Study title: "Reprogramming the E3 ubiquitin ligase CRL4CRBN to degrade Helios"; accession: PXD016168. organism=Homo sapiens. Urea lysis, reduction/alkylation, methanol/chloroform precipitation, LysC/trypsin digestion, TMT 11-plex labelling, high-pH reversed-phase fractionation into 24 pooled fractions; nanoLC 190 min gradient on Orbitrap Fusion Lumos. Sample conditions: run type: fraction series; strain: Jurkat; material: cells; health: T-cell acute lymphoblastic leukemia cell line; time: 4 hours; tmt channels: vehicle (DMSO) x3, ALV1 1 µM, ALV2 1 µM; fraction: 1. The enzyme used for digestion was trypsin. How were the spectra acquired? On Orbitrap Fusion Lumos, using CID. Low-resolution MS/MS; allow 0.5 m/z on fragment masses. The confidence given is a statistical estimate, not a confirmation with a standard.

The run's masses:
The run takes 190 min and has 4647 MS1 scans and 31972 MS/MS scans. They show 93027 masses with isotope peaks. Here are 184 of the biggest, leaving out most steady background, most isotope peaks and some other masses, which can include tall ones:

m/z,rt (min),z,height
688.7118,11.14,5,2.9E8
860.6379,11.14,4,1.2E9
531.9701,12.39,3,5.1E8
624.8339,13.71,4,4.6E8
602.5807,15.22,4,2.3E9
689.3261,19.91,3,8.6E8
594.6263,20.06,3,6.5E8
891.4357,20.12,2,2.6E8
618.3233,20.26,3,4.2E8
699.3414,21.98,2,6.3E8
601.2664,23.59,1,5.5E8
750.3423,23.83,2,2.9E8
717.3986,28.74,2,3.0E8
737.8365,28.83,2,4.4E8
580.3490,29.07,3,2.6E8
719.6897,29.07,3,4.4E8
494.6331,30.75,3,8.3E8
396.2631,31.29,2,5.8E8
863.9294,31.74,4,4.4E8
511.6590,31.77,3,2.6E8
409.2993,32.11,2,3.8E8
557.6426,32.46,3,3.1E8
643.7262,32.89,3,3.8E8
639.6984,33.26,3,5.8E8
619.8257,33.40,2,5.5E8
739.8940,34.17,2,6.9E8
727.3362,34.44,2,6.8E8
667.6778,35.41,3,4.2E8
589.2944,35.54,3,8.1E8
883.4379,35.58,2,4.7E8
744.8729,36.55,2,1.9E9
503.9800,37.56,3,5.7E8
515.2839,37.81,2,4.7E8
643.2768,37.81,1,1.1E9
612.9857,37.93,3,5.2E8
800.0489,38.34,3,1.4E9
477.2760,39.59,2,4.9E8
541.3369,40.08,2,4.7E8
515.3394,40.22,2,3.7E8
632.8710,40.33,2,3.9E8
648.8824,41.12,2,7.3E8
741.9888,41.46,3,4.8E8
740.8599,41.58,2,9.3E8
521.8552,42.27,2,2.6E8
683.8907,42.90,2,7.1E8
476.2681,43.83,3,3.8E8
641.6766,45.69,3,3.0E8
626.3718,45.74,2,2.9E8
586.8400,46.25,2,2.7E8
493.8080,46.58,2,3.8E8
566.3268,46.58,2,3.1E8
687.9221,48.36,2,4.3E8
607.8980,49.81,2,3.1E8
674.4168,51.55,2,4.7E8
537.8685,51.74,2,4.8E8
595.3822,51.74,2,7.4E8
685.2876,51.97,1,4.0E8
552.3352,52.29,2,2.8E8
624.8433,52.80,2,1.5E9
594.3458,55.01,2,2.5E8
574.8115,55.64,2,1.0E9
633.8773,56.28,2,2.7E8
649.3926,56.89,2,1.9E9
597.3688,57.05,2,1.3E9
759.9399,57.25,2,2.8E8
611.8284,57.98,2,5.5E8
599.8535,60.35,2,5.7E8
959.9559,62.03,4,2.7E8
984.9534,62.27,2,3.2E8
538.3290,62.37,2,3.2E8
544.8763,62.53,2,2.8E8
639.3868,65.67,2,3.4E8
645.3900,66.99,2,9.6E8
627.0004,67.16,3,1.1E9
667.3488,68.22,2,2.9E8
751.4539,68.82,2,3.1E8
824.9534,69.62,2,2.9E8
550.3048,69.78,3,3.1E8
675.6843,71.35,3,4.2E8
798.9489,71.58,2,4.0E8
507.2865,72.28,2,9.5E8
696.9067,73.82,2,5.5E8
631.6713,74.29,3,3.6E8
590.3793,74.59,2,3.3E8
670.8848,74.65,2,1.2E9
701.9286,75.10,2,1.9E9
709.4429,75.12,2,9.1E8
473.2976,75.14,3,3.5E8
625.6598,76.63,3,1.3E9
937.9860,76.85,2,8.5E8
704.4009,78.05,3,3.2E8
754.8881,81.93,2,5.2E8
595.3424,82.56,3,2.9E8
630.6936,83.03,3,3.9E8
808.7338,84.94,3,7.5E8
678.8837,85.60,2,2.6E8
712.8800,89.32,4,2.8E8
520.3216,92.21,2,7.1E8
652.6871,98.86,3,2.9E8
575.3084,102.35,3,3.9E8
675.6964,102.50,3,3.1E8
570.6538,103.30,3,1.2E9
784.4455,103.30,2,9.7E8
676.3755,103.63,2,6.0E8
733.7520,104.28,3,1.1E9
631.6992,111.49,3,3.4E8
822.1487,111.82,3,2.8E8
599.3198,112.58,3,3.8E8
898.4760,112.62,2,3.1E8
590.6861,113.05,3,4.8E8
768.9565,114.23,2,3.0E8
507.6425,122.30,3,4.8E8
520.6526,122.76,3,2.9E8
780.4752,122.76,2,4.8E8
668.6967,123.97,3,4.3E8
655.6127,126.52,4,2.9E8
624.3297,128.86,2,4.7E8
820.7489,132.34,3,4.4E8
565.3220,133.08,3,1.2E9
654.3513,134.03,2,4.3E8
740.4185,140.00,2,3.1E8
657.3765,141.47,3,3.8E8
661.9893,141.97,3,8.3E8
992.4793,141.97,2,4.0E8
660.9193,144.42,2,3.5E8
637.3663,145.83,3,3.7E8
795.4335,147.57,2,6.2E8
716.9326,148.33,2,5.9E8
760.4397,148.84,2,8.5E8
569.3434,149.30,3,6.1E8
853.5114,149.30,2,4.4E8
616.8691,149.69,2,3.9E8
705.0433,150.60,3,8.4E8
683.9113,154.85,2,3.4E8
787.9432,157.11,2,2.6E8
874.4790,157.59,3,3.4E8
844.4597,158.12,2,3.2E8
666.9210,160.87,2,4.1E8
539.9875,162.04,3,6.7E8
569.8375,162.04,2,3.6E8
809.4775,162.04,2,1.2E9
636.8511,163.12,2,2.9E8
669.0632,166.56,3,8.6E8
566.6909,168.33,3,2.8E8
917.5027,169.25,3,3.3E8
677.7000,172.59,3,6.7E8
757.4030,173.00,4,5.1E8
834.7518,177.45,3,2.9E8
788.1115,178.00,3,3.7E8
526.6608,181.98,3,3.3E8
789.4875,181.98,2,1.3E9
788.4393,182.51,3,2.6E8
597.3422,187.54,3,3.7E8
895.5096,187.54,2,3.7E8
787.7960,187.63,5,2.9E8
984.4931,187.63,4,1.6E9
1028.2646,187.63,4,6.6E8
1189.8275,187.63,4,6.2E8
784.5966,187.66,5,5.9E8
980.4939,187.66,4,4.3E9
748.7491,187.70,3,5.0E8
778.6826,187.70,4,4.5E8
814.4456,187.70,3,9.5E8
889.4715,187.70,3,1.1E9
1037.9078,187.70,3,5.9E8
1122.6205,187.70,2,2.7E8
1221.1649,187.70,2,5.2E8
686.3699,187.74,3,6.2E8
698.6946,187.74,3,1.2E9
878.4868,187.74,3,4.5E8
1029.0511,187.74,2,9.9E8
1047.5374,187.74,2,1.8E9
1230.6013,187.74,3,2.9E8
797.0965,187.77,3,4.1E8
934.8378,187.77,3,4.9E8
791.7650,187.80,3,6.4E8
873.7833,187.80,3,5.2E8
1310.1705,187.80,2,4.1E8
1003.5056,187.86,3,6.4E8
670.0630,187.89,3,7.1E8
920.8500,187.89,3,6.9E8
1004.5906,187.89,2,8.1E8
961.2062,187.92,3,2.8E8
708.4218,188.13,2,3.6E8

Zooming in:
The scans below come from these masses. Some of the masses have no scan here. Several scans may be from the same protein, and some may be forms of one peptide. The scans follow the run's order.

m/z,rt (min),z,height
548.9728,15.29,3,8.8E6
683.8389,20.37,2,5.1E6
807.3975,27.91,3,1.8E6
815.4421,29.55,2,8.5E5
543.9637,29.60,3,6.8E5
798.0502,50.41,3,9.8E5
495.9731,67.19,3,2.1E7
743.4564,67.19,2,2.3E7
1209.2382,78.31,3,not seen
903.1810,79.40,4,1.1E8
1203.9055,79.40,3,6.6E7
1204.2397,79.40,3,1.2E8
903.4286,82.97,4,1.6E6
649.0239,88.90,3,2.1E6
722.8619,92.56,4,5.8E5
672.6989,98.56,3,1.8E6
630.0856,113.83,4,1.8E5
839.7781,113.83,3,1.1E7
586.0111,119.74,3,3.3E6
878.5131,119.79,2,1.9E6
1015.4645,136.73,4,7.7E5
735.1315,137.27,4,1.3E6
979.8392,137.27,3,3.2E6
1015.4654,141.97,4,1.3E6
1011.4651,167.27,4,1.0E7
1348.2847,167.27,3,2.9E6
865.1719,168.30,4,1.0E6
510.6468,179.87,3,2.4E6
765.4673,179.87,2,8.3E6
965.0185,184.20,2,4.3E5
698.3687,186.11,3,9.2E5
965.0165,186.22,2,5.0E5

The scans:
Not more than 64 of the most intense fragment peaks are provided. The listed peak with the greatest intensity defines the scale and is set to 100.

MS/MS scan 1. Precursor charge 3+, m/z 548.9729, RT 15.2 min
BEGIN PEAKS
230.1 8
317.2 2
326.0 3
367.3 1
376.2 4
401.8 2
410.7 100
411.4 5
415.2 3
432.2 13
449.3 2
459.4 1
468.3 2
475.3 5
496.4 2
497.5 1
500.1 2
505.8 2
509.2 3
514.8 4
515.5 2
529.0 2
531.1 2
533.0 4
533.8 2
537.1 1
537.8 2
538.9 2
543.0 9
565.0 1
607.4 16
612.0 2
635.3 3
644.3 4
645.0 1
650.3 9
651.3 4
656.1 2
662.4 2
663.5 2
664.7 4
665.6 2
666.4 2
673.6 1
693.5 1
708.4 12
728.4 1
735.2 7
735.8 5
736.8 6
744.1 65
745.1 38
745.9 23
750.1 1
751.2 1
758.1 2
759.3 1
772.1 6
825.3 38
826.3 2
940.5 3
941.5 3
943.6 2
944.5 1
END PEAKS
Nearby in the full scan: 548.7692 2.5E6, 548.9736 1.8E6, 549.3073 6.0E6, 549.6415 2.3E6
Peptide matches:
* [TMT6plex]-SDDYDSK[TMT6plex]K[TMT6plex] (0.99)
Protein: Cell cycle and apoptosis regulator protein 2 (CCAR2, Q8N163)
Assigned peaks: 376.2 -> y1 +K[TMT6plex], 410.7 -> y3++ +SK[TMT6plex], 468.3 -> y4++ +D, 607.4 -> y6++ +DY, 317.2 -> b1 +[TMT6plex]-S, 432.2 -> b2 +D, 825.3 -> b5 +DYD, 635.3 -> b7++ +SK[TMT6plex], 543.0 -> precursor-H2O+++, 826.3 -> b5 M+1

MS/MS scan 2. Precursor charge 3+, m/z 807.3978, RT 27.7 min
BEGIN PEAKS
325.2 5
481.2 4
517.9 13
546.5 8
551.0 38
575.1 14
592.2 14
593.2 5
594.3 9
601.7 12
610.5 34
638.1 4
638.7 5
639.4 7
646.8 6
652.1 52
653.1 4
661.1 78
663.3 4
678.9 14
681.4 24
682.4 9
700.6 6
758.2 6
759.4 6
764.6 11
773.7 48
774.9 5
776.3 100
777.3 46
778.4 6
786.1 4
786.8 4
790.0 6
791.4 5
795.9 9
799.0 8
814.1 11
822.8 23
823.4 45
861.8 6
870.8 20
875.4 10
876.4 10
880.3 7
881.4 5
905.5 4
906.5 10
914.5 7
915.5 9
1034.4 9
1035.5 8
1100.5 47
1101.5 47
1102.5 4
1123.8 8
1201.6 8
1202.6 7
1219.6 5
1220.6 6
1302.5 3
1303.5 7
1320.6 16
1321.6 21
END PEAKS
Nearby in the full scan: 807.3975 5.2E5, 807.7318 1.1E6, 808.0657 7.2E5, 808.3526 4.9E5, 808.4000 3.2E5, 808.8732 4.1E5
Peptide matches:
* [TMT6plex]-NHLSPQQGGATPQVPSPC[Carbamidomethyl]C[Carbamidomethyl]R (0.99)
Protein: Sentrin-specific protease 3 (SENP3, Q9H4L4)
Assigned peaks: 592.2 -> y4, 776.3 -> y6 +PS, 875.4 -> y7 +V, 1100.5 -> y9 +PQ, 551.0 -> y9++, 870.8 -> y16++, 481.2 -> b2 +[TMT6plex]-NH, 594.3 -> b3 +L, 681.4 -> b4 +S, 778.4 -> b5 +P, 906.5 -> b6 +Q, 517.9 -> b7++ +Q, 1219.6 -> b10 +GGA, 610.5 -> b10++, 1320.6 -> b11 +T, 661.1 -> b11++, 773.7 -> b13++ +PQ, 823.4 -> b14++ +V, 915.5 -> b16++ +PS, 758.2 -> y6-H2O, 663.3 -> b4-H2O, 652.1 -> b11-H2O++, 764.6 -> b13-H2O++, 814.1 -> b14-H2O++, 575.1 -> b9++ or y4-NH3, 1034.4 -> b7 or b18-H2O++, 593.2 -> y4 M+1, 682.4 -> b4 M+1, 777.3 -> y6 M+1

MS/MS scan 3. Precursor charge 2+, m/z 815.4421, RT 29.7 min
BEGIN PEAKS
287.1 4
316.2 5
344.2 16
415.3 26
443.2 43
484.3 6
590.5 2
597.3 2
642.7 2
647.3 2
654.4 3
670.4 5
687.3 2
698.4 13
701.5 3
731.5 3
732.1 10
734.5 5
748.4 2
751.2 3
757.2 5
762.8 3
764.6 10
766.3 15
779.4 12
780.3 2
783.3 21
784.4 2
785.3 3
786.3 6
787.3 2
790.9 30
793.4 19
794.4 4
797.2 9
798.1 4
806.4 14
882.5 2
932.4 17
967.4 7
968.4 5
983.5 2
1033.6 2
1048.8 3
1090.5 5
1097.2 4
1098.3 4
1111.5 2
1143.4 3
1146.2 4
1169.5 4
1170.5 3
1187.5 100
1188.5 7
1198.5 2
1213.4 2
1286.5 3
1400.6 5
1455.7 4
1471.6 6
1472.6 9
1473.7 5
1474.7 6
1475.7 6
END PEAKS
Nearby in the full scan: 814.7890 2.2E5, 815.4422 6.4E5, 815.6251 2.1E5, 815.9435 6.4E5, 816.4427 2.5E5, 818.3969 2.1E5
Peptide matches:
* [TMT6plex]-GGVPGTPSTQSLGSR (0.99)
Protein: Protein Aster-A (GRAMD1A, Q96CP6)
Assigned peaks: 647.3 -> y6, 748.4 -> y7 +T, 932.4 -> y9 +PS, 1033.6 -> y10 +T, 1090.5 -> y11 +G, 1187.5 -> y12 +P, 1286.5 -> y13 +V, 287.1 -> b1 +[TMT6plex]-G, 344.2 -> b2 +G, 443.2 -> b3 +V, 597.3 -> b5 +PG, 698.4 -> b6 +T, 882.5 -> b8 +PS, 983.5 -> b9 +T, 1111.5 -> b10 +Q, 1198.5 -> b11 +S, 1455.7 -> b14 +LGS, 1169.5 -> y12-H2O, 316.2 -> a2, 415.3 -> a3, 670.4 -> a6, 806.4 -> precursor-H2O++, 1188.5 -> y12 M+1

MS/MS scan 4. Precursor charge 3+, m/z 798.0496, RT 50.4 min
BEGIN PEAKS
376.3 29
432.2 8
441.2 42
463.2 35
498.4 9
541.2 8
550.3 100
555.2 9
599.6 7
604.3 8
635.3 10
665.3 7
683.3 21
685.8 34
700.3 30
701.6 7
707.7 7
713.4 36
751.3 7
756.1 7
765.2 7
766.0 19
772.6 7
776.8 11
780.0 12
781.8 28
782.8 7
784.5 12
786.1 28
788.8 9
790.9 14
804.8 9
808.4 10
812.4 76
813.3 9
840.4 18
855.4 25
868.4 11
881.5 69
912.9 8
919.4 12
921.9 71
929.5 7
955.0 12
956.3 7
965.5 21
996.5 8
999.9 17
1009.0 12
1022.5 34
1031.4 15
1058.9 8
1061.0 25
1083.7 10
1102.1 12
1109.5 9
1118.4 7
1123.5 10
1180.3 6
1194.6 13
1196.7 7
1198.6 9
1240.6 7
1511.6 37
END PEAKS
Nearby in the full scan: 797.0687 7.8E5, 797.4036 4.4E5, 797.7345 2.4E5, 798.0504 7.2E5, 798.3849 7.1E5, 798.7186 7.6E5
Peptide matches:
* EAAPDAGAEPITADSDPAYSSK[TMT6plex] (0.99)
Protein: Cell cycle and apoptosis regulator protein 2 (CCAR2, Q8N163)
Assigned peaks: 376.3 -> y1 +K[TMT6plex], 463.2 -> y2 +S, 550.3 -> y3 +S, 713.4 -> y4 +Y, 784.5 -> y5 +A, 881.5 -> y6 +P, 441.2 -> y6++, 996.5 -> y7 +D, 1083.7 -> y8 +S, 1198.6 -> y9 +D, 599.6 -> y9++, 635.3 -> y10++ +A, 685.8 -> y11++ +T, 790.9 -> y13++ +PI, 855.4 -> y14++ +E, 919.4 -> y16++ +GA, 955.0 -> y17++ +A, 1061.0 -> y19++ +PD, 555.2 -> b6, 683.3 -> b8 +GA, 812.4 -> b9 +E, 1022.5 -> b11 +PI, 1123.5 -> b12 +T, 1194.6 -> b13 +A, 1511.6 -> b16 +DSD, 804.8 -> b17++ +P, 840.4 -> b18++ +A, 921.9 -> b19++ +Y, 965.5 -> b20++ +S, 1009.0 -> b21++ +S, 665.3 -> b8-H2O, 912.9 -> b19-H2O++, 956.3 -> b20-H2O++, 999.9 -> b21-H2O++, 813.3 -> b9 M+1

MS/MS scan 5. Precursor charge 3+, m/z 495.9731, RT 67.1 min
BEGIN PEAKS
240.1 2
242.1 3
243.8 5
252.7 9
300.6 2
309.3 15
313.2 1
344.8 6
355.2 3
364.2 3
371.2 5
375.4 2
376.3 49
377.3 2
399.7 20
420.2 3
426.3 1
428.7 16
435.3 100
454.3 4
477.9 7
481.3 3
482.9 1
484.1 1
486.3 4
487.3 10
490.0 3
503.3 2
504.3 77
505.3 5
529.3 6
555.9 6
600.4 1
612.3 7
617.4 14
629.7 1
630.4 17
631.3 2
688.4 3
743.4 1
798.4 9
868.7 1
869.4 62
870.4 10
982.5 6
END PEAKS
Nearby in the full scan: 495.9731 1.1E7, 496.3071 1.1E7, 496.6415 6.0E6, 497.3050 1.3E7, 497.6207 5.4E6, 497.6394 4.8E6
Peptide matches:
* [TMT6plex]-GEITPAAIQK[TMT6plex] (0.99)
Protein: Protein SSXT (SS18, Q15532)
Assigned peaks: 376.3 -> y1 +K[TMT6plex], 504.3 -> y2 +Q, 252.7 -> y2++, 617.4 -> y3 +I, 309.3 -> y3++, 688.4 -> y4 +A, 344.8 -> y4++, 428.7 -> y6++ +PA, 529.3 -> b3 +[TMT6plex]-GEI, 630.4 -> b4 +T, 364.2 -> b5++ +P, 798.4 -> b6 +A, 399.7 -> b6++, 869.4 -> b7 +A, 435.3 -> b7++, 982.5 -> b8 +I, 555.9 -> b9++ +Q, 486.3 -> y2-H2O, 487.3 -> y2-NH3, 612.3 -> b4-H2O, 355.2 -> b5-H2O++, 490.0 -> precursor-H2O+++, 377.3 -> y1 M+1, 505.3 -> y2 M+1, 631.3 -> b4 M+1, 870.4 -> b7 M+1

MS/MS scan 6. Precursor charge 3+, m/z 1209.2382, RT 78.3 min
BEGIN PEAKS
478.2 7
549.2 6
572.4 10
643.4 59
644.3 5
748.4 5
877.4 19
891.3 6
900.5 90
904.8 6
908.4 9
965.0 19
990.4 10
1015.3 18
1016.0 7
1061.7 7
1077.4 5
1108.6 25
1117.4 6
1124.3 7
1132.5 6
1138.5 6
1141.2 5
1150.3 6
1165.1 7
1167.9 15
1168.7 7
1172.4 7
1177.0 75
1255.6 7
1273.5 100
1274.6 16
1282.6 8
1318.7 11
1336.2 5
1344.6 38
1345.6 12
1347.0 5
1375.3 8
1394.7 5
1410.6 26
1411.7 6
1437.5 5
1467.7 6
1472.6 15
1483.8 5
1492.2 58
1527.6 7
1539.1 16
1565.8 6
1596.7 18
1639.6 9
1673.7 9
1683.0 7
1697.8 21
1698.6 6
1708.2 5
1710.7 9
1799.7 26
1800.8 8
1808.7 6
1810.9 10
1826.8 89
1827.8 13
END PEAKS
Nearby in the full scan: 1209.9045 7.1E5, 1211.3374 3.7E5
Peptide matches:
* [TMT6plex]-AAEAAP[Oxidation]PTQEAQGETEPTEQAPDALEQAADTSR (0.35)
* [TMT6plex]-AAEAAPP[Oxidation]TQEAQGETEPTEQAPDALEQAADTSR (0.35)
Too few site-determining ions to place the modification firmly.
Protein: Cell cycle and apoptosis regulator protein 2 (CCAR2, Q8N163), if the peptide is right
Assigned peaks (best match): 478.2 -> y4, 549.2 -> y5 +A, 748.4 -> y7 +QA, 877.4 -> y8 +E, 990.4 -> y9 +L, 1273.5 -> y12 +PDA, 1344.6 -> y13 +A, 1472.6 -> y14 +Q, 1799.7 -> y17 +PTE, 900.5 -> y17++, 965.0 -> y18++ +E, 1015.3 -> y19++ +T, 1108.6 -> y21++ +GE, 1172.4 -> y22++ +Q, 1492.2 -> y28++, 1527.6 -> y29++ +A, 572.4 -> b4, 643.4 -> b5 +A, 1282.6 -> b11, 1410.6 -> b12 +Q, 1467.7 -> b13 +G, 1596.7 -> b14 +E, 1697.8 -> b15 +T, 1826.8 -> b16 +E, 1077.4 -> b19++ +PTE, 1177.0 -> b21++ +QA, 1318.7 -> b24++ +PDA, 1375.3 -> b25++ +L, 1539.1 -> b28++ +EQA, 1683.0 -> b31++ +ADT, 1255.6 -> y12-H2O, 1808.7 -> b16-H2O, 904.8 -> b16-H2O++, 1132.5 -> b20-H2O++, 1167.9 -> b21-H2O++, 1565.8 -> b29-H2O++, 1673.7 -> b31-H2O++, 644.3 -> b5 M+1, 1274.6 -> y12 M+1, 1345.6 -> y13 M+1, 1411.7 -> b12 M+1, 1698.6 -> b15 M+1, 1800.8 -> y17 M+1, 1827.8 -> b16 M+1

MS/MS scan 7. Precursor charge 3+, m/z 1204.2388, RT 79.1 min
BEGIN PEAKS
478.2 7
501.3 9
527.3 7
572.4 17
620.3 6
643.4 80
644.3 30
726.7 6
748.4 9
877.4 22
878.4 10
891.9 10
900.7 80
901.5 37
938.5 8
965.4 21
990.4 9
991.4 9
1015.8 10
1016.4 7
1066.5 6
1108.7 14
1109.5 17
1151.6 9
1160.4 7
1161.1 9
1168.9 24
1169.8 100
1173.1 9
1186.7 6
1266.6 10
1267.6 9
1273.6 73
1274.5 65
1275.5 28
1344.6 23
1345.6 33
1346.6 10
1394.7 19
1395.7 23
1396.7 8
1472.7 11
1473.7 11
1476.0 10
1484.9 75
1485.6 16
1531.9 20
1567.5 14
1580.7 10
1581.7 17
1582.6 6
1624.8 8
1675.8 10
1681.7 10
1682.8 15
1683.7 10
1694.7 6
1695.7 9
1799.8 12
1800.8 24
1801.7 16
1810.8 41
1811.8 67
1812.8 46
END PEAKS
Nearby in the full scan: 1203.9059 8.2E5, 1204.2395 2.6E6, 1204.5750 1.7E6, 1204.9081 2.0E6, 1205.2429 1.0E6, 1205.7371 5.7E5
Peptide matches:
* [TMT6plex]-AAEAAPPTQEAQGETEPTEQ[Deamidated]APDALEQAADTSR (0.45)
* [TMT6plex]-AAEAAPPTQEAQ[Deamidated]GETEPTEQAPDALEQAADTSR (0.30)
* [TMT6plex]-AAEAAPPTQEAQGETEPTEQAPDALEQAADTSR with an M+1 precursor (0.10)
Protein: Cell cycle and apoptosis regulator protein 2 (CCAR2, Q8N163)
Assigned peaks (best match): 478.2 -> y4, 620.3 -> y6 +AA, 748.4 -> y7 +Q, 877.4 -> y8 +E, 990.4 -> y9 +L, 1273.6 -> y12 +PDA, 1344.6 -> y13 +A, 1473.7 -> y14 +Q[Deamidated], 1800.8 -> y17 +PTE, 900.7 -> y17++, 965.4 -> y18++ +E, 1016.4 -> y19++ +T, 1173.1 -> y22++ +QGE, 1484.9 -> y28++, 501.3 -> b3 +[TMT6plex]-AAE, 572.4 -> b4 +A, 643.4 -> b5 +A, 938.5 -> b8 +PPT, 1066.5 -> b9 +Q, 1266.6 -> b11 +EA, 1394.7 -> b12 +Q, 1580.7 -> b14 +GE, 1681.7 -> b15 +T, 1810.8 -> b16 +E, 1169.8 -> b21++, 1531.9 -> b28++, 1567.5 -> b29++ +A, 1624.8 -> b30++ +D, 891.9 -> y17-H2O++, 1160.4 -> b21-H2O++, 644.3 -> b5 M+1, 878.4 -> y8 M+1, 1267.6 -> b11 M+1, 1274.5 -> y12 M+1, 1801.7 -> y17 M+1

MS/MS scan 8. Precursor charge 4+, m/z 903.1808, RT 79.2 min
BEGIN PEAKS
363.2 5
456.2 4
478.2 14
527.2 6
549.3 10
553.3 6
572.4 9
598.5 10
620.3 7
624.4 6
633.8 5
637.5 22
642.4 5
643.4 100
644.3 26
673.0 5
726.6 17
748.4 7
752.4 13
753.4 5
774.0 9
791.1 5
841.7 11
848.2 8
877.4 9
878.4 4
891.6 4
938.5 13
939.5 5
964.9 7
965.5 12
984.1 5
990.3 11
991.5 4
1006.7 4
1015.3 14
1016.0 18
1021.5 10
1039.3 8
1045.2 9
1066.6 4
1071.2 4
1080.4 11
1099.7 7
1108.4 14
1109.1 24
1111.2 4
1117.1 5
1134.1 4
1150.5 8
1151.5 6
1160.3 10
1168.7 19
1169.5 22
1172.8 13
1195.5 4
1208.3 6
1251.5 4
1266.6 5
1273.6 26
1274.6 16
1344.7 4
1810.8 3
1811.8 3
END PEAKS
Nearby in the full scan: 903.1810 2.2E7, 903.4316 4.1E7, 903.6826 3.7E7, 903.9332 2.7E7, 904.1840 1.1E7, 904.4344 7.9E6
Peptide matches:
* [TMT6plex]-AAEAAPPTQEAQGETEPTEQAPDALEQAADTSR (0.99)
Protein: Cell cycle and apoptosis regulator protein 2 (CCAR2, Q8N163)
Assigned peaks: 363.2 -> y3 +TSR, 478.2 -> y4 +D, 549.3 -> y5 +A, 620.3 -> y6 +A, 748.4 -> y7 +Q, 877.4 -> y8 +E, 1273.6 -> y12, 637.5 -> y12++, 1344.7 -> y13 +A, 673.0 -> y13++, 964.9 -> y18++, 1016.0 -> y19++ +T, 1080.4 -> y20++ +E, 1108.4 -> y21++ +G, 1172.8 -> y22++ +Q, 1208.3 -> y23++ +A, 572.4 -> b4, 643.4 -> b5 +A, 938.5 -> b8 +PPT, 1066.6 -> b9 +Q, 1195.5 -> b10 +E, 598.5 -> b10++, 1266.6 -> b11 +A, 726.6 -> b13++ +QG, 841.7 -> b15++ +ET, 1810.8 -> b16 +E, 1169.5 -> b21++, 891.6 -> y17-H2O++, 1071.2 -> y20-H2O++, 1160.3 -> b21-H2O++, 644.3 -> b5 M+1, 878.4 -> y8 M+1, 939.5 -> b8 M+1, 1274.6 -> y12 M+1, 1811.8 -> b16 M+1

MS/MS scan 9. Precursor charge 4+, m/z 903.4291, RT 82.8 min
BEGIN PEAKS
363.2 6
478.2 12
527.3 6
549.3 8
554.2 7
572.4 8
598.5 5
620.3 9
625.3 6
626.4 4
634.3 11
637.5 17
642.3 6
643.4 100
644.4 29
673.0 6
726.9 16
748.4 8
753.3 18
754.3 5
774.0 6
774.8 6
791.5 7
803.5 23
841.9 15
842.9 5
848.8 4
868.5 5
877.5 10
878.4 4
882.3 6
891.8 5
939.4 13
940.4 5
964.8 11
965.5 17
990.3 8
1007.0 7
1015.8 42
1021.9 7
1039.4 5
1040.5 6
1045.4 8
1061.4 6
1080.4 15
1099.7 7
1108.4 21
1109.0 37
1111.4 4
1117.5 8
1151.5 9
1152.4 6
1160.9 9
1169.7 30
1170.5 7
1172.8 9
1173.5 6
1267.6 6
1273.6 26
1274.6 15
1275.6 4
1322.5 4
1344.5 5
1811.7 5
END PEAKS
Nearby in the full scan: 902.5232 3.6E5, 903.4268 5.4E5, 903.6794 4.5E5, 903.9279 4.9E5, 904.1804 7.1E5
Against scan 8, the neutral mass is about 0.99 Da heavier. Recurring here: that scan's y12++, y13, y13++, y18++, y19++, y20++, y21++ and y22++.
Peptide matches:
* [TMT6plex]-AAEAAPPTQ[Deamidated]EAQGETEPTEQAPDALEQAADTSR (0.65)
* [TMT6plex]-AAEAAPPTQEAQ[Deamidated]GETEPTEQAPDALEQAADTSR (0.05)
Too few site-determining ions to place the modification firmly.
Protein: Cell cycle and apoptosis regulator protein 2 (CCAR2, Q8N163), if the peptide is right
Assigned peaks (best match): 363.2 -> y3 +TSR, 478.2 -> y4 +D, 549.3 -> y5 +A, 620.3 -> y6 +A, 748.4 -> y7 +Q, 877.5 -> y8 +E, 1273.6 -> y12, 637.5 -> y12++, 1344.5 -> y13 +A, 673.0 -> y13++, 964.8 -> y18++, 1015.8 -> y19++ +T, 1080.4 -> y20++ +E, 1108.4 -> y21++ +G, 1172.8 -> y22++ +Q, 572.4 -> b4, 643.4 -> b5 +A, 1267.6 -> b11, 634.3 -> b11++, 726.9 -> b13++ +QG, 841.9 -> b15++ +ET, 1169.7 -> b21++, 554.2 -> b4-H2O, 625.3 -> b5-H2O, 644.4 -> b5 M+1, 878.4 -> y8 M+1, 1274.6 -> y12 M+1

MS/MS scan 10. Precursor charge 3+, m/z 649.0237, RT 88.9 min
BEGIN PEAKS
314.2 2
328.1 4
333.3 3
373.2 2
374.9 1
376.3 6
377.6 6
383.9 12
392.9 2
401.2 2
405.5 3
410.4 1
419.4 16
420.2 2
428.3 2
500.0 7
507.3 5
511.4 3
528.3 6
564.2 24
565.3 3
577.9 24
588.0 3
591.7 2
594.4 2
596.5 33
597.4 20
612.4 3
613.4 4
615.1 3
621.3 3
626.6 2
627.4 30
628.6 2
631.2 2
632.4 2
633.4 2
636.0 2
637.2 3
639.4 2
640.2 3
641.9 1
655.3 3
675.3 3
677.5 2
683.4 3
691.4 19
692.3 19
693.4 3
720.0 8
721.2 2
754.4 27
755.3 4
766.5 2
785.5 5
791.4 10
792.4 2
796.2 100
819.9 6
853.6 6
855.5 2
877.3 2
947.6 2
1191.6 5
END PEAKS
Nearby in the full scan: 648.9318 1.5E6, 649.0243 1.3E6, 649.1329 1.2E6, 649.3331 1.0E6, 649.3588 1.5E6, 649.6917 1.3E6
Peptide matches:
* [TMT6plex]-C[Carbamidomethyl]QHVPFGVVQGMK[TMT6plex] (0.99)
Protein: Probable arginine--tRNA ligase, mitochondrial (RARS2, Q5T160)
Assigned peaks: 376.3 -> y1 +K[TMT6plex], 507.3 -> y2 +M, 564.2 -> y3 +G, 692.3 -> y4 +Q, 791.4 -> y5 +V, 947.6 -> y7 +GV, 1191.6 -> y9 +PF, 596.5 -> y9++, 655.3 -> b3 +[TMT6plex]-C[Carbamidomethyl]QH, 328.1 -> b3++, 754.4 -> b4 +V, 528.3 -> b7++ +PFG, 577.9 -> b8++ +V, 627.4 -> b9++ +V, 691.4 -> b10++ +Q, 720.0 -> b11++ +G, 785.5 -> b12++ +M, 675.3 -> y4-NH3, 565.3 -> y3 M+1, 693.4 -> y4 M+1, 755.3 -> b4 M+1, 792.4 -> y5 M+1

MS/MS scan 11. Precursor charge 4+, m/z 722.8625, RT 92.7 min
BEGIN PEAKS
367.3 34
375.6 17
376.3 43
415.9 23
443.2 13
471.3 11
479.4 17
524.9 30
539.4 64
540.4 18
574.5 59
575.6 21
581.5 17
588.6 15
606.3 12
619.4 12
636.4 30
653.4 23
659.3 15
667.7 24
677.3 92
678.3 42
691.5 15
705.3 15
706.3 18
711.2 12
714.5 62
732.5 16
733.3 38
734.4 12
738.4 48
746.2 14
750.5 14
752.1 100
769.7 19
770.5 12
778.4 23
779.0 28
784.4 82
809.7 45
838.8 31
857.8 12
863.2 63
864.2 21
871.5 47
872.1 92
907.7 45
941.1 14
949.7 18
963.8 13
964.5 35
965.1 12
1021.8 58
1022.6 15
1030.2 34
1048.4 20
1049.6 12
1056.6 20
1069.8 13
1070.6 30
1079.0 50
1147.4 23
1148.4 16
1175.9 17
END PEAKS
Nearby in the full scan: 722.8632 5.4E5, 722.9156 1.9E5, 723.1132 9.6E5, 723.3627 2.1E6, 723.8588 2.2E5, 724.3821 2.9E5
Peptide matches: not identified

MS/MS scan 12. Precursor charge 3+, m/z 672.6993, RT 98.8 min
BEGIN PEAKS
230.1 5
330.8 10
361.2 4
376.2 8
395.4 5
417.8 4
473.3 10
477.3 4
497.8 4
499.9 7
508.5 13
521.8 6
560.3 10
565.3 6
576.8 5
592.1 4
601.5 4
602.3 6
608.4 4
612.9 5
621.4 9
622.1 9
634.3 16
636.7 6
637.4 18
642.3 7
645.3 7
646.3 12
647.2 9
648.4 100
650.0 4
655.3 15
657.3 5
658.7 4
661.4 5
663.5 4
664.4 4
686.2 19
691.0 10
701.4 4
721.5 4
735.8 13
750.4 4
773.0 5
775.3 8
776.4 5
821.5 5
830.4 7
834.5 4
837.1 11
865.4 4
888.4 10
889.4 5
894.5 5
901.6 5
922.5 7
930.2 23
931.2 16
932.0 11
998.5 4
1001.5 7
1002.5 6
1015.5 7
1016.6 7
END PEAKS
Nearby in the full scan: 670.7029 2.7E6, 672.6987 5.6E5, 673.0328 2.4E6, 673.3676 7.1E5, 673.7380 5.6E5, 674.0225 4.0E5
Peptide matches:
* [TMT6plex]-DWDEIIPEEQRK[TMT6plex] (0.99)
Protein: Chromodomain-helicase-DNA-binding protein 2 (CHD2, O14647)
Assigned peaks: 376.2 -> y1 +K[TMT6plex], 330.8 -> y3++ +QR, 1015.5 -> y6 +PEE, 508.5 -> y6++, 621.4 -> y8++ +II, 686.2 -> y9++ +E, 646.3 -> b3 +[TMT6plex]-DWD, 775.3 -> b4 +E, 888.4 -> b5 +I, 1001.5 -> b6 +I, 776.4 -> b4 M+1, 889.4 -> b5 M+1, 1002.5 -> b6 M+1

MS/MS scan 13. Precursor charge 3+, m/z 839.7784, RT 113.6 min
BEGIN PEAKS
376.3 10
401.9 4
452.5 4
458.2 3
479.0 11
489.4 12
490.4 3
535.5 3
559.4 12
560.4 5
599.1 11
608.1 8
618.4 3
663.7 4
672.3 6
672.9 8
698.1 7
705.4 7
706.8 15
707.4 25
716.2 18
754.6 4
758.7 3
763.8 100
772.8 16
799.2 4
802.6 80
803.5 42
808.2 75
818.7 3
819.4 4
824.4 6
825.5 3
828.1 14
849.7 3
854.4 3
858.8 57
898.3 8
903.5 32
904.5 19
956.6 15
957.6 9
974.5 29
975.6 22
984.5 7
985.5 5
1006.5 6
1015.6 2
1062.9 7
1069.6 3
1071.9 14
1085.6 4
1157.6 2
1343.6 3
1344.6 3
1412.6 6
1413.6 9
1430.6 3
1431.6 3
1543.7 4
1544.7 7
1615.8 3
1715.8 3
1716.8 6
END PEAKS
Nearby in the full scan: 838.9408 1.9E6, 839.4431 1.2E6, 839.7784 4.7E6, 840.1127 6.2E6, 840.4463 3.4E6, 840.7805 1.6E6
Peptide matches:
* [TMT6plex]-IDTPPAC[Carbamidomethyl]TEESIATPSEIK[TMT6plex] (0.99)
Protein: Pre-mRNA cleavage complex 2 protein Pcf11 (PCF11, O94913)
Assigned peaks: 376.3 -> y1 +K[TMT6plex], 489.4 -> y2 +I, 618.4 -> y3 +E, 705.4 -> y4 +S, 802.6 -> y5 +P, 401.9 -> y5++, 903.5 -> y6 +T, 452.5 -> y6++, 974.5 -> y7 +A, 458.2 -> b2 +[TMT6plex]-ID, 559.4 -> b3 +T, 824.4 -> b6 +PPA, 984.5 -> b7 +C[Carbamidomethyl], 1085.6 -> b8 +T, 608.1 -> b9++ +E, 1343.6 -> b10 +E, 672.3 -> b10++, 1430.6 -> b11 +S, 716.2 -> b11++, 1543.7 -> b12 +I, 772.8 -> b12++, 808.2 -> b13++ +A, 1715.8 -> b14 +T, 858.8 -> b14++, 1071.9 -> b18++, 956.6 -> y7-H2O, 1069.6 -> y8-H2O, 1412.6 -> b11-H2O, 706.8 -> b11-H2O++, 763.8 -> b12-H2O++, 490.4 -> y2 M+1, 560.4 -> b3 M+1, 803.5 -> y5 M+1, 825.5 -> b6 M+1, 904.5 -> y6 M+1, 975.6 -> y7 M+1, 985.5 -> b7 M+1, 1344.6 -> b10 M+1, 1431.6 -> b11 M+1

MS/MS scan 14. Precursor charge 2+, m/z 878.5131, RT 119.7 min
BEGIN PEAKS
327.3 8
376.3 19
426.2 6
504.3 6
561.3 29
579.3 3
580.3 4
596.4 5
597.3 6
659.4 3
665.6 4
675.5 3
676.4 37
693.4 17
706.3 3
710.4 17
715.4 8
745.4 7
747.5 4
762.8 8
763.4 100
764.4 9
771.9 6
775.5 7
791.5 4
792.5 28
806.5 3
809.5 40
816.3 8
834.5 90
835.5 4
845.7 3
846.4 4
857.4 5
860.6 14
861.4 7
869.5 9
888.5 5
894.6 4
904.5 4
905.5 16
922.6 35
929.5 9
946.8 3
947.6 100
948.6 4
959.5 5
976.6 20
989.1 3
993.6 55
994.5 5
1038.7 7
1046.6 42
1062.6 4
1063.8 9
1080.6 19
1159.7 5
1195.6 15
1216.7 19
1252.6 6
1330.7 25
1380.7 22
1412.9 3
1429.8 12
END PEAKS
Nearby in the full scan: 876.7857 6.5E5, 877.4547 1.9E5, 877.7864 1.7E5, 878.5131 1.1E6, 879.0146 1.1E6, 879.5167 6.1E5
Peptide matches:
* NVIVNGLVLASDGQK[TMT6plex] (0.99)
Protein: Isoleucine--tRNA ligase, cytoplasmic (IARS1, P41252)
Assigned peaks: 376.3 -> y1 +K[TMT6plex], 504.3 -> y2 +Q, 561.3 -> y3 +G, 676.4 -> y4 +D, 763.4 -> y5 +S, 834.5 -> y6 +A, 947.6 -> y7 +L, 1046.6 -> y8 +V, 1159.7 -> y9 +L, 1216.7 -> y10 +G, 1330.7 -> y11 +N, 1429.8 -> y12 +V, 715.4 -> y12++, 771.9 -> y13++ +I, 327.3 -> b3 +NVI, 426.2 -> b4 +V, 597.3 -> b6 +NG, 710.4 -> b7 +L, 809.5 -> b8 +V, 922.6 -> b9 +L, 993.6 -> b10 +A, 1080.6 -> b11 +S, 1195.6 -> b12 +D, 1252.6 -> b13 +G, 1380.7 -> b14 +Q, 659.4 -> y4-NH3, 745.4 -> y5-H2O, 929.5 -> y7-H2O, 1412.9 -> y12-NH3, 579.3 -> b6-H2O, 693.4 -> b7-NH3, 791.5 -> b8-H2O, 792.5 -> b8-NH3, 904.5 -> b9-H2O, 905.5 -> b9-NH3, 976.6 -> b10-NH3, 1062.6 -> b11-H2O, 894.6 -> a9, 869.5 -> precursor-H2O++, 764.4 -> y5 M+1, 835.5 -> y6 M+1, 948.6 -> y7 M+1, 994.5 -> b10 M+1

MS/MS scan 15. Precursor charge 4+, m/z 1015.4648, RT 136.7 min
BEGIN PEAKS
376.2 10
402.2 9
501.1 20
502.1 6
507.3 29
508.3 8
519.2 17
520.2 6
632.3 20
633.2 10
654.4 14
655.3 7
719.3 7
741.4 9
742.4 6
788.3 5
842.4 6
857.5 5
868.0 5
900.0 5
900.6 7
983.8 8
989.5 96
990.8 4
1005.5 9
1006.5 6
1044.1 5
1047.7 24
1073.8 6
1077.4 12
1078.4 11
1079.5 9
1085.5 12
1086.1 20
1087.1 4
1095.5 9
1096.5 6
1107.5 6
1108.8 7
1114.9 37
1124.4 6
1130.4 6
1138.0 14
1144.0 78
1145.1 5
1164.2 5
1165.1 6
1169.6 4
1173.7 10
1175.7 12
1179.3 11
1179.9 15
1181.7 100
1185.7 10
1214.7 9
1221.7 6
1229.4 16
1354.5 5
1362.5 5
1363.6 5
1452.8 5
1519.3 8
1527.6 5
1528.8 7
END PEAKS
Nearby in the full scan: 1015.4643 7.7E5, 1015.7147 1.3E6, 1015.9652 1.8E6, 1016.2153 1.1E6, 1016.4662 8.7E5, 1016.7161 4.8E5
Peptide matches:
* [Acetyl]-M[Oxidation]ETVISSDSSPAVENEHPQETPESNNSVYTSFMK[TMT6plex] (0.90)
Protein: 5'-AMP-activated protein kinase subunit gamma-1 (PRKAG1, P54619)
Assigned peaks: 376.2 -> y1 +K[TMT6plex], 507.3 -> y2 +M, 654.4 -> y3 +F, 741.4 -> y4 +S, 842.4 -> y5 +T, 1005.5 -> y6 +Y, 519.2 -> b4, 632.3 -> b5 +I, 719.3 -> b6 +S, 1095.5 -> b10, 1362.5 -> b13 +PAV, 1164.2 -> b21++, 1527.6 -> b28++, 402.2 -> b3-H2O, 501.1 -> b4-H2O, 788.3 -> b7-H2O, 1077.4 -> b10-H2O, 1085.5 -> y17-H2O++ or y27+++, 502.1 -> b4-H2O M+1, 508.3 -> y2 M+1, 520.2 -> b4 M+1, 633.2 -> b5 M+1, 655.3 -> y3 M+1, 1006.5 -> y6 M+1, 1078.4 -> b10-H2O M+1, 1096.5 -> b10 M+1, 1363.6 -> b13 M+1

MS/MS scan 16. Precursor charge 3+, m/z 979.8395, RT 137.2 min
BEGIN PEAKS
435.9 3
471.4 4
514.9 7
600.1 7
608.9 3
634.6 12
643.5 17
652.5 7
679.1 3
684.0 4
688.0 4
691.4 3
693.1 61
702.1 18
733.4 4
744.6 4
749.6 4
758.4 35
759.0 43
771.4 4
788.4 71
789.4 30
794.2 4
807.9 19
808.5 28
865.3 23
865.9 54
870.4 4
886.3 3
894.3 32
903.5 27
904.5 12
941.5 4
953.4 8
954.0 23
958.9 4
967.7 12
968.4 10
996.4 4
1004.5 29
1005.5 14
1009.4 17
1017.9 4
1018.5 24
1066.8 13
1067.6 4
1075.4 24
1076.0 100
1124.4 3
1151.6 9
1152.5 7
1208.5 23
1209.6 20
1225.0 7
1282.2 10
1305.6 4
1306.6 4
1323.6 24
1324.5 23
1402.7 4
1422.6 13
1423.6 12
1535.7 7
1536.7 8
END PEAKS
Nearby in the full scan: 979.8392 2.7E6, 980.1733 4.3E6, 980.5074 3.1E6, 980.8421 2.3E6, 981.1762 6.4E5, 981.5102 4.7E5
Peptide matches:
* [TMT6plex]-VGEAFHASSTSVLVDGFTDPSNNK[TMT6plex] (0.99)
Protein: Mothers against decapentaplegic homolog 5 (SMAD5, Q99717) (or a close relative)
Assigned peaks: 691.4 -> y4, 788.4 -> y5 +P, 903.5 -> y6 +D, 1004.5 -> y7 +T, 1151.6 -> y8 +F, 1208.5 -> y9 +G, 1323.6 -> y10 +D, 1422.6 -> y11 +V, 1535.7 -> y12 +L, 733.4 -> b5, 870.4 -> b6 +H, 435.9 -> b6++, 941.5 -> b7 +A, 471.4 -> b7++, 514.9 -> b8++ +S, 608.9 -> b10++ +ST, 652.5 -> b11++ +S, 1402.7 -> b12 +V, 702.1 -> b12++, 758.4 -> b13++ +L, 807.9 -> b14++ +V, 865.9 -> b15++ +D, 894.3 -> b16++ +G, 967.7 -> b17++ +F, 1018.5 -> b18++ +T, 1075.4 -> b19++ +D, 771.4 -> y5-NH3, 1305.6 -> y10-H2O, 1306.6 -> y10-NH3, 693.1 -> b12-H2O++, 1066.8 -> b19-H2O++, 789.4 -> y5 M+1, 904.5 -> y6 M+1, 1005.5 -> y7 M+1, 1152.5 -> y8 M+1, 1209.6 -> y9 M+1, 1324.5 -> y10 M+1, 1423.6 -> y11 M+1, 1536.7 -> y12 M+1

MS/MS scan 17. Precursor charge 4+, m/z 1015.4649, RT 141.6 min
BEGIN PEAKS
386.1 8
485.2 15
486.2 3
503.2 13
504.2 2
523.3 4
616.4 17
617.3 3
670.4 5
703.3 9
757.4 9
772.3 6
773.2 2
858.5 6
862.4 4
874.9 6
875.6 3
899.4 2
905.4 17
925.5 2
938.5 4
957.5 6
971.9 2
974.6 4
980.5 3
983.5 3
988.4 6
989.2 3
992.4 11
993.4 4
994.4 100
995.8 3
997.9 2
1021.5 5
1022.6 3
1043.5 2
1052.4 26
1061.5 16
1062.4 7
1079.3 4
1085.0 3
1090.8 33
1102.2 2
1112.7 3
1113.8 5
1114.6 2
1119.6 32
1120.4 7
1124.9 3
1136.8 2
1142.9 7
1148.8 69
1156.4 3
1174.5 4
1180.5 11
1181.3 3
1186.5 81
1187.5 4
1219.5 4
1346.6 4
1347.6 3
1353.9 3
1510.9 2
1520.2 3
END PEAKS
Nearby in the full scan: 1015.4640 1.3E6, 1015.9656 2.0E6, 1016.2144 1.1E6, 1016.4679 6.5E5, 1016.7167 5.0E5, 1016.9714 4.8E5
Peptide matches:
* [Acetyl]-METVISSDSSPAVENEHPQETPESNNSVYTSFM[Oxidation]K[TMT6plex] (0.99)
Protein: 5'-AMP-activated protein kinase subunit gamma-1 (PRKAG1, P54619)
Assigned peaks: 523.3 -> y2 +M[Oxidation]K[TMT6plex], 670.4 -> y3 +F, 757.4 -> y4 +S, 858.5 -> y5 +T, 1021.5 -> y6 +Y, 874.9 -> y13++, 925.5 -> y14++ +T, 994.4 -> y24+++, 1052.4 -> y26+++ +SS, 1090.8 -> y27+++ +D, 1119.6 -> y28+++ +S, 1148.8 -> y29+++ +S, 1186.5 -> y30+++ +I, 503.2 -> b4, 616.4 -> b5 +I, 703.3 -> b6 +S, 905.4 -> b8 +SD, 992.4 -> b9 +S, 1346.6 -> b13, 386.1 -> b3-H2O, 485.2 -> b4-H2O, 772.3 -> b7-H2O, 1061.5 -> b10-H2O, 1180.5 -> y30-H2O+++ or y30-NH3+++, 486.2 -> b4-H2O M+1, 504.2 -> b4 M+1, 617.3 -> b5 M+1, 773.2 -> b7-H2O M+1, 993.4 -> b9 M+1, 1022.6 -> y6 M+1, 1062.4 -> b10-H2O M+1, 1347.6 -> b13 M+1

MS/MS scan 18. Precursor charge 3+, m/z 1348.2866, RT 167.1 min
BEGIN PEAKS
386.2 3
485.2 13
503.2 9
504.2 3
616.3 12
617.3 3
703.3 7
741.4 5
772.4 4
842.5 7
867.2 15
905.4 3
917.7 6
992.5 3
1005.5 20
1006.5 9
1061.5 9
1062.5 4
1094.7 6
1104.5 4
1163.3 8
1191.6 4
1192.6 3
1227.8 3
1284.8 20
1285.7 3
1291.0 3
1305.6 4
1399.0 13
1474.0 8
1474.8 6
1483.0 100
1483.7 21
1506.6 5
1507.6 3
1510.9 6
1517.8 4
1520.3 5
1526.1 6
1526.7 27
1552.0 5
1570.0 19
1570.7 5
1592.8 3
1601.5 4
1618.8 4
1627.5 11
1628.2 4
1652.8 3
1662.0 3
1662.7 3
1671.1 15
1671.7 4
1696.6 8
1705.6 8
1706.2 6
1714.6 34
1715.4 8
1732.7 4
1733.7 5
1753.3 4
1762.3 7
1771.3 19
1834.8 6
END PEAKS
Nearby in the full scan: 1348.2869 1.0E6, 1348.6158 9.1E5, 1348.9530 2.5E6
Relative to scan 15, this peptide measures about 15.99 Da lighter. Recurring here: scan 15's y4, y5 and y6. Moved by the same mass: that scan's b4 to 503.2, b5 to 616.3, b6 to 703.3.
Peptide matches:
* [Acetyl]-METVISSDSSPAVENEHPQETPESNNSVYTSFMK[TMT6plex] (0.99)
Protein: 5'-AMP-activated protein kinase subunit gamma-1 (PRKAG1, P54619)
Assigned peaks: 741.4 -> y4, 842.5 -> y5 +T, 1005.5 -> y6 +Y, 1104.5 -> y7 +V, 1191.6 -> y8 +S, 1305.6 -> y9 +N, 1732.7 -> y13, 867.2 -> y13++, 917.7 -> y14++ +T, 1094.7 -> y17++ +PQE, 1163.3 -> y18++ +H, 1227.8 -> y19++ +E, 1284.8 -> y20++ +N, 1399.0 -> y22++ +VE, 1483.0 -> y24++ +PA, 1570.0 -> y26++ +SS, 1627.5 -> y27++ +D, 1671.1 -> y28++ +S, 1714.6 -> y29++ +S, 1771.3 -> y30++ +I, 503.2 -> b4, 616.3 -> b5 +I, 703.3 -> b6 +S, 905.4 -> b8 +SD, 992.5 -> b9 +S, 1834.8 -> b33++, 1705.6 -> y29-H2O++, 386.2 -> b3-H2O, 485.2 -> b4-H2O, 772.4 -> b7-H2O, 1061.5 -> b10-H2O, 1474.0 -> y24-H2O++ or y24-NH3++, 504.2 -> b4 M+1, 617.3 -> b5 M+1, 1006.5 -> y6 M+1, 1062.5 -> b10-H2O M+1, 1192.6 -> y8 M+1, 1733.7 -> y13 M+1

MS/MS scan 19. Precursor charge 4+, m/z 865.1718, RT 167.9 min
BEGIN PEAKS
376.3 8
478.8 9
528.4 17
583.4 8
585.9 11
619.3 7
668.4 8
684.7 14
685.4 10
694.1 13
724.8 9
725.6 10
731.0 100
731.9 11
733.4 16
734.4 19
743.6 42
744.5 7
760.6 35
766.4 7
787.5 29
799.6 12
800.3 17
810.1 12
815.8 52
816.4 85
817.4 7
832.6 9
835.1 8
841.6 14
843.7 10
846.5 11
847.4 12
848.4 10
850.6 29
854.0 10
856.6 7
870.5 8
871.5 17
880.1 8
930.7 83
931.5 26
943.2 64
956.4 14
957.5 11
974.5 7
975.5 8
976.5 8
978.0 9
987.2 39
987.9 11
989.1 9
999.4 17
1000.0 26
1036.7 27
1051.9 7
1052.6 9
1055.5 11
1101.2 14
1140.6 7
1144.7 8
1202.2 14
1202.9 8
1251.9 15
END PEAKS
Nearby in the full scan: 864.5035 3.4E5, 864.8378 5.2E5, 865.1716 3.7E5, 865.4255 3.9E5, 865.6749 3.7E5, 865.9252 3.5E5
Peptide matches:
* [TMT6plex]-GPQAGGC[Carbamidomethyl]VVDSEVLTQGIPYQDYFYTAHR (0.90)
Protein: Protein Aster-A (GRAMD1A, Q96CP6)
Assigned peaks: 731.0 -> y11++, 787.5 -> y12++ +I, 815.8 -> y13++ +G, 880.1 -> y14++ +Q, 930.7 -> y15++ +T, 987.2 -> y16++ +L, 1036.7 -> y17++ +V, 1101.2 -> y18++ +E, 1144.7 -> y19++ +S, 1202.2 -> y20++ +D, 1251.9 -> y21++ +V, 835.1 -> y21+++, 583.4 -> b4, 956.4 -> b8, 743.6 -> b13++, 800.3 -> b14++ +L, 850.6 -> b15++ +T, 943.2 -> b17++ +QG, 1000.0 -> b18++ +I, 841.6 -> b15-H2O++, 1055.5 -> b9 or y8-NH3

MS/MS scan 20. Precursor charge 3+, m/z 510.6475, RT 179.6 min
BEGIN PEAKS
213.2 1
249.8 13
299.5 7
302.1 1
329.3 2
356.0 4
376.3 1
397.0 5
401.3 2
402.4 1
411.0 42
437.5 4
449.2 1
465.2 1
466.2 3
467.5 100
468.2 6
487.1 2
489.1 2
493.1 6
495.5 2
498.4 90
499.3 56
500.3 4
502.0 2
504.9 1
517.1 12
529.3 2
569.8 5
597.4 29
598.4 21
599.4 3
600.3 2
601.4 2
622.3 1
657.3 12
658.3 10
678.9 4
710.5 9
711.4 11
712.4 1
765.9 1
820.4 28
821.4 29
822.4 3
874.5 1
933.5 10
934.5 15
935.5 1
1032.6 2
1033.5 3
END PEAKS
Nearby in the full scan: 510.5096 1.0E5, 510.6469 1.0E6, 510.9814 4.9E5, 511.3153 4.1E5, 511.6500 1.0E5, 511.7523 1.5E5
Peptide matches:
* [TMT6plex]-EVAAGYLVPLLR (0.99)
Protein: tRNA (guanosine(18)-2'-O)-methyltransferase TARBP1 (TARBP1, Q13395)
Assigned peaks: 498.4 -> y4, 249.8 -> y4++, 597.4 -> y5 +V, 710.5 -> y6 +L, 356.0 -> y6++, 437.5 -> y7++ +Y, 466.2 -> y8++ +G, 529.3 -> b3 +[TMT6plex]-EVA, 657.3 -> b5 +AG, 820.4 -> b6 +Y, 411.0 -> b6++, 933.5 -> b7 +L, 467.5 -> b7++, 1032.6 -> b8 +V, 517.1 -> b8++

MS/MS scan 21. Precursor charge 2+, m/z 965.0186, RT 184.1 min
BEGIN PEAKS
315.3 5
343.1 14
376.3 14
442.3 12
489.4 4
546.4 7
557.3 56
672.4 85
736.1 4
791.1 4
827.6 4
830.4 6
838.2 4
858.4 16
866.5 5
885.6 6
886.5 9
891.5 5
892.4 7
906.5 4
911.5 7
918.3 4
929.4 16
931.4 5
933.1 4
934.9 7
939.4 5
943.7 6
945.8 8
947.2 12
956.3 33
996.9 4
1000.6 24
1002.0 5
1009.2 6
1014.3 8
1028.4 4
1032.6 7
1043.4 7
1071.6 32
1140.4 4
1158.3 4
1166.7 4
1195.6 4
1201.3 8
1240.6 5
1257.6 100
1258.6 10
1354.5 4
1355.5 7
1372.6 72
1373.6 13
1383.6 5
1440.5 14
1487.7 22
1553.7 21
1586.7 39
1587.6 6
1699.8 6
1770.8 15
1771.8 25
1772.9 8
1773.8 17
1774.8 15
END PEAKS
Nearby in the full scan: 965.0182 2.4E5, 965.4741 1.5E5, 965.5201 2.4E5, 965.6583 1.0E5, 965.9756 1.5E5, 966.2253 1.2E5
Peptide matches:
* [TMT6plex]-IVDDWAND[Dehydrated]GWGLK[TMT6plex] (0.80)
Protein: Calnexin (CANX, P27824), if the peptide is right
Assigned peaks: 376.3 -> y1 +K[TMT6plex], 489.4 -> y2 +L, 546.4 -> y3 +G, 886.5 -> y6 +D[Dehydrated]GW, 1000.6 -> y7 +N, 1071.6 -> y8 +A, 1257.6 -> y9 +W, 1372.6 -> y10 +D, 1487.7 -> y11 +D, 1586.7 -> y12 +V, 343.1 -> b1 +[TMT6plex]-I, 442.3 -> b2 +V, 557.3 -> b3 +D, 672.4 -> b4 +D, 858.4 -> b5 +W, 929.4 -> b6 +A, 1043.4 -> b7 +N, 1140.4 -> b8 +D[Dehydrated], 1383.6 -> b10 +GW, 1440.5 -> b11 +G, 1553.7 -> b12 +L, 1240.6 -> y9-NH3, 911.5 -> b6-H2O, 315.3 -> a1, 830.4 -> a5, 956.3 -> precursor-H2O++, 1258.6 -> y9 M+1, 1373.6 -> y10 M+1, 1587.6 -> y12 M+1

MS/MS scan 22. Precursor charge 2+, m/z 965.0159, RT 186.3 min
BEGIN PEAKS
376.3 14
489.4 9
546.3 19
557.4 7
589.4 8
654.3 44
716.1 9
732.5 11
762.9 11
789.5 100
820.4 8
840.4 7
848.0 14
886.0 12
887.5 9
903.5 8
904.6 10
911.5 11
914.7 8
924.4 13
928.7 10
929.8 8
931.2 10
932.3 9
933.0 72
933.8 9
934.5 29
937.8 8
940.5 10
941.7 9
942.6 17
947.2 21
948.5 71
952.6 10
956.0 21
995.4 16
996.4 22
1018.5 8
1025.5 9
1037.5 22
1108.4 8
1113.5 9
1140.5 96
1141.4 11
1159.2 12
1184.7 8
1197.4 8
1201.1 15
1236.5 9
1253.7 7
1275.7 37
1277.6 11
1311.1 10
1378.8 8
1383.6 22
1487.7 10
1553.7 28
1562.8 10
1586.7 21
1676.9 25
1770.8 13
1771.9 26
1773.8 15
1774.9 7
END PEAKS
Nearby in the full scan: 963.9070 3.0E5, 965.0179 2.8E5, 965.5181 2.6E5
Peptide matches:
* [TMT6plex]-IVDD[Dehydrated]WANDGWGLK[TMT6plex] (0.80)
* [TMT6plex]-IVD[Dehydrated]DWANDGWGLK[TMT6plex] (0.10)
Too few site-determining ions to place the modification firmly.
Protein: Calnexin (CANX, P27824)
Assigned peaks (best match): 376.3 -> y1 +K[TMT6plex], 489.4 -> y2 +L, 546.3 -> y3 +G, 732.5 -> y4 +W, 789.5 -> y5 +G, 904.6 -> y6 +D, 1018.5 -> y7 +N, 1275.7 -> y9 +WA, 1487.7 -> y11 +DD[Dehydrated], 1586.7 -> y12 +V, 557.4 -> b3 +[TMT6plex]-IVD, 654.3 -> b4 +D[Dehydrated], 840.4 -> b5 +W, 911.5 -> b6 +A, 1025.5 -> b7 +N, 1140.5 -> b8 +D, 1197.4 -> b9 +G, 1383.6 -> b10 +W, 1553.7 -> b12 +GL, 887.5 -> y6-NH3, 956.0 -> precursor-H2O++, 1141.4 -> b8 M+1

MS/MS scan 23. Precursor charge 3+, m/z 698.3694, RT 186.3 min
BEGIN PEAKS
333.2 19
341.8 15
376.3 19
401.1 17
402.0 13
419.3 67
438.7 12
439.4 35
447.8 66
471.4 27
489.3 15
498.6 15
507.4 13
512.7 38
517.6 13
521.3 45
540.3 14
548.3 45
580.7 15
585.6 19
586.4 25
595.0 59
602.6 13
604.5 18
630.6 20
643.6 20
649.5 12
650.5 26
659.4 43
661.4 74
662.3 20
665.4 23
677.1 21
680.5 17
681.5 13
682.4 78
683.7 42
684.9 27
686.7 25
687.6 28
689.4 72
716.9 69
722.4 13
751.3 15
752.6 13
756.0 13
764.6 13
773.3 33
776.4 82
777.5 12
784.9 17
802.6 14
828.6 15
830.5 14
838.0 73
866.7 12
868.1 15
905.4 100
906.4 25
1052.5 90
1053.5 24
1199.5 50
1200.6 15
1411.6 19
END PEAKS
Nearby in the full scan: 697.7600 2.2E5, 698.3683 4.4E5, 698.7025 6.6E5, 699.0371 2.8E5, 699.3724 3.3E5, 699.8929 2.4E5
Peptide matches:
* [TMT6plex]-KIPNPDFFEDLEPFR (0.95)
Protein: Calnexin (CANX, P27824)
Assigned peaks: 419.3 -> y3 +PFR, 548.3 -> y4 +E, 661.4 -> y5 +L, 776.4 -> y6 +D, 905.4 -> y7 +E, 1052.5 -> y8 +F, 1199.5 -> y9 +F, 1411.6 -> y11 +PD, 471.4 -> b2 +[TMT6plex]-KI, 682.4 -> b4 +PN, 341.8 -> b4++, 447.8 -> b6++ +PD, 521.3 -> b7++ +F, 595.0 -> b8++ +F, 659.4 -> b9++ +E, 716.9 -> b10++ +D, 773.3 -> b11++ +L, 838.0 -> b12++ +E, 665.4 -> b4-NH3, 650.5 -> b9-H2O++, 764.6 -> b11-H2O++, 662.3 -> y5 M+1, 777.5 -> y6 M+1, 906.4 -> y7 M+1, 1053.5 -> y8 M+1, 1200.6 -> y9 M+1

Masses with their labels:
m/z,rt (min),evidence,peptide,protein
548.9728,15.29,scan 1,[TMT6plex]-SDDYDSK[TMT6plex]K[TMT6plex],CCAR2
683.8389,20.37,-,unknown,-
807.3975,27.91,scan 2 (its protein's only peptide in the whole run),[TMT6plex]-NHLSPQQGGATPQVPSPC[Carbamidomethyl]C[Carbamidomethyl]R,SENP3 (rests on one peptide)
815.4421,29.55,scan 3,[TMT6plex]-GGVPGTPSTQSLGSR,GRAMD1A
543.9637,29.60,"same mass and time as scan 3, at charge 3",[TMT6plex]-GGVPGTPSTQSLGSR,GRAMD1A
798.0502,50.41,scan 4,EAAPDAGAEPITADSDPAYSSK[TMT6plex],CCAR2
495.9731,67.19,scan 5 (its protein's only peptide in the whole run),[TMT6plex]-GEITPAAIQK[TMT6plex],SS18 (rests on one peptide)
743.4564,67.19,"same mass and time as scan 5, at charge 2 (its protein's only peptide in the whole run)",[TMT6plex]-GEITPAAIQK[TMT6plex],SS18 (rests on one peptide)
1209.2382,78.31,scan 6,[TMT6plex]-AAEAAP[Oxidation]PTQEAQGETEPTEQAPDALEQAADTSR (only a guess),"CCAR2, if the peptide is right"
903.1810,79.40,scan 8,[TMT6plex]-AAEAAPPTQEAQGETEPTEQAPDALEQAADTSR,CCAR2
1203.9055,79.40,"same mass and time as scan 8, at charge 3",[TMT6plex]-AAEAAPPTQEAQGETEPTEQAPDALEQAADTSR,CCAR2
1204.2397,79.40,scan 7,[TMT6plex]-AAEAAPPTQEAQGETEPTEQ[Deamidated]APDALEQAADTSR (modification uncertain),CCAR2
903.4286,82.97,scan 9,[TMT6plex]-AAEAAPPTQ[Deamidated]EAQGETEPTEQAPDALEQAADTSR (uncertain),"CCAR2, if the peptide is right"
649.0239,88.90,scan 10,[TMT6plex]-C[Carbamidomethyl]QHVPFGVVQGMK[TMT6plex],RARS2
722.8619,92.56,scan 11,unknown,-
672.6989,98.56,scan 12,[TMT6plex]-DWDEIIPEEQRK[TMT6plex],CHD2
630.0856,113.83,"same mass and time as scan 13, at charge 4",[TMT6plex]-IDTPPAC[Carbamidomethyl]TEESIATPSEIK[TMT6plex],PCF11
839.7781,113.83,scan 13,[TMT6plex]-IDTPPAC[Carbamidomethyl]TEESIATPSEIK[TMT6plex],PCF11
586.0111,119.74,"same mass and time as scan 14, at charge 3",NVIVNGLVLASDGQK[TMT6plex],IARS1
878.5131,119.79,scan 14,NVIVNGLVLASDGQK[TMT6plex],IARS1
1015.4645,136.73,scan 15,[Acetyl]-M[Oxidation]ETVISSDSSPAVENEHPQETPESNNSVYTSFMK[TMT6plex],PRKAG1
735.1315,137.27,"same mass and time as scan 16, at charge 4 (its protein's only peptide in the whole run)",[TMT6plex]-VGEAFHASSTSVLVDGFTDPSNNK[TMT6plex],SMAD5 (or a close relative) (rests on one peptide)
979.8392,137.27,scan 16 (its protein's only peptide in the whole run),[TMT6plex]-VGEAFHASSTSVLVDGFTDPSNNK[TMT6plex],SMAD5 (or a close relative) (rests on one peptide)
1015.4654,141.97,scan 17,[Acetyl]-METVISSDSSPAVENEHPQETPESNNSVYTSFM[Oxidation]K[TMT6plex],PRKAG1
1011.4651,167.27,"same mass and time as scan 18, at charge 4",[Acetyl]-METVISSDSSPAVENEHPQETPESNNSVYTSFMK[TMT6plex],PRKAG1
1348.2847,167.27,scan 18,[Acetyl]-METVISSDSSPAVENEHPQETPESNNSVYTSFMK[TMT6plex],PRKAG1
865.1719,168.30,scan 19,[TMT6plex]-GPQAGGC[Carbamidomethyl]VVDSEVLTQGIPYQDYFYTAHR,GRAMD1A
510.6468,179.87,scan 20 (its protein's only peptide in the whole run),[TMT6plex]-EVAAGYLVPLLR,TARBP1 (rests on one peptide)
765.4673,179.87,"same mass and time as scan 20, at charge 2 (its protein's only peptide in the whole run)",[TMT6plex]-EVAAGYLVPLLR,TARBP1 (rests on one peptide)
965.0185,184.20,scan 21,[TMT6plex]-IVDDWAND[Dehydrated]GWGLK[TMT6plex] (uncertain),"CANX, if the peptide is right"
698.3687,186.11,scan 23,[TMT6plex]-KIPNPDFFEDLEPFR,CANX
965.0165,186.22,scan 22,[TMT6plex]-IVDD[Dehydrated]WANDGWGLK[TMT6plex] (site uncertain),CANX

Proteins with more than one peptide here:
- Scans 1, 4, 7 and 8: 3 peptides of Cell cycle and apoptosis regulator protein 2 (CCAR2, Q8N163). These scans cover residues 195-202, 288-309 and 447-479 of its 923 residues. Scans 6 and 9 may belong here too.
- Scans 3 and 19: 2 peptides of Protein Aster-A (GRAMD1A, Q96CP6). These scans cover residues 52-66 and 450-478 of its 724 residues.
- Scans 22 and 23: 2 peptides of Calnexin (CANX, P27824). These scans cover residues 401-415 and 446-458 of its 592 residues. Scan 21 may belong here too.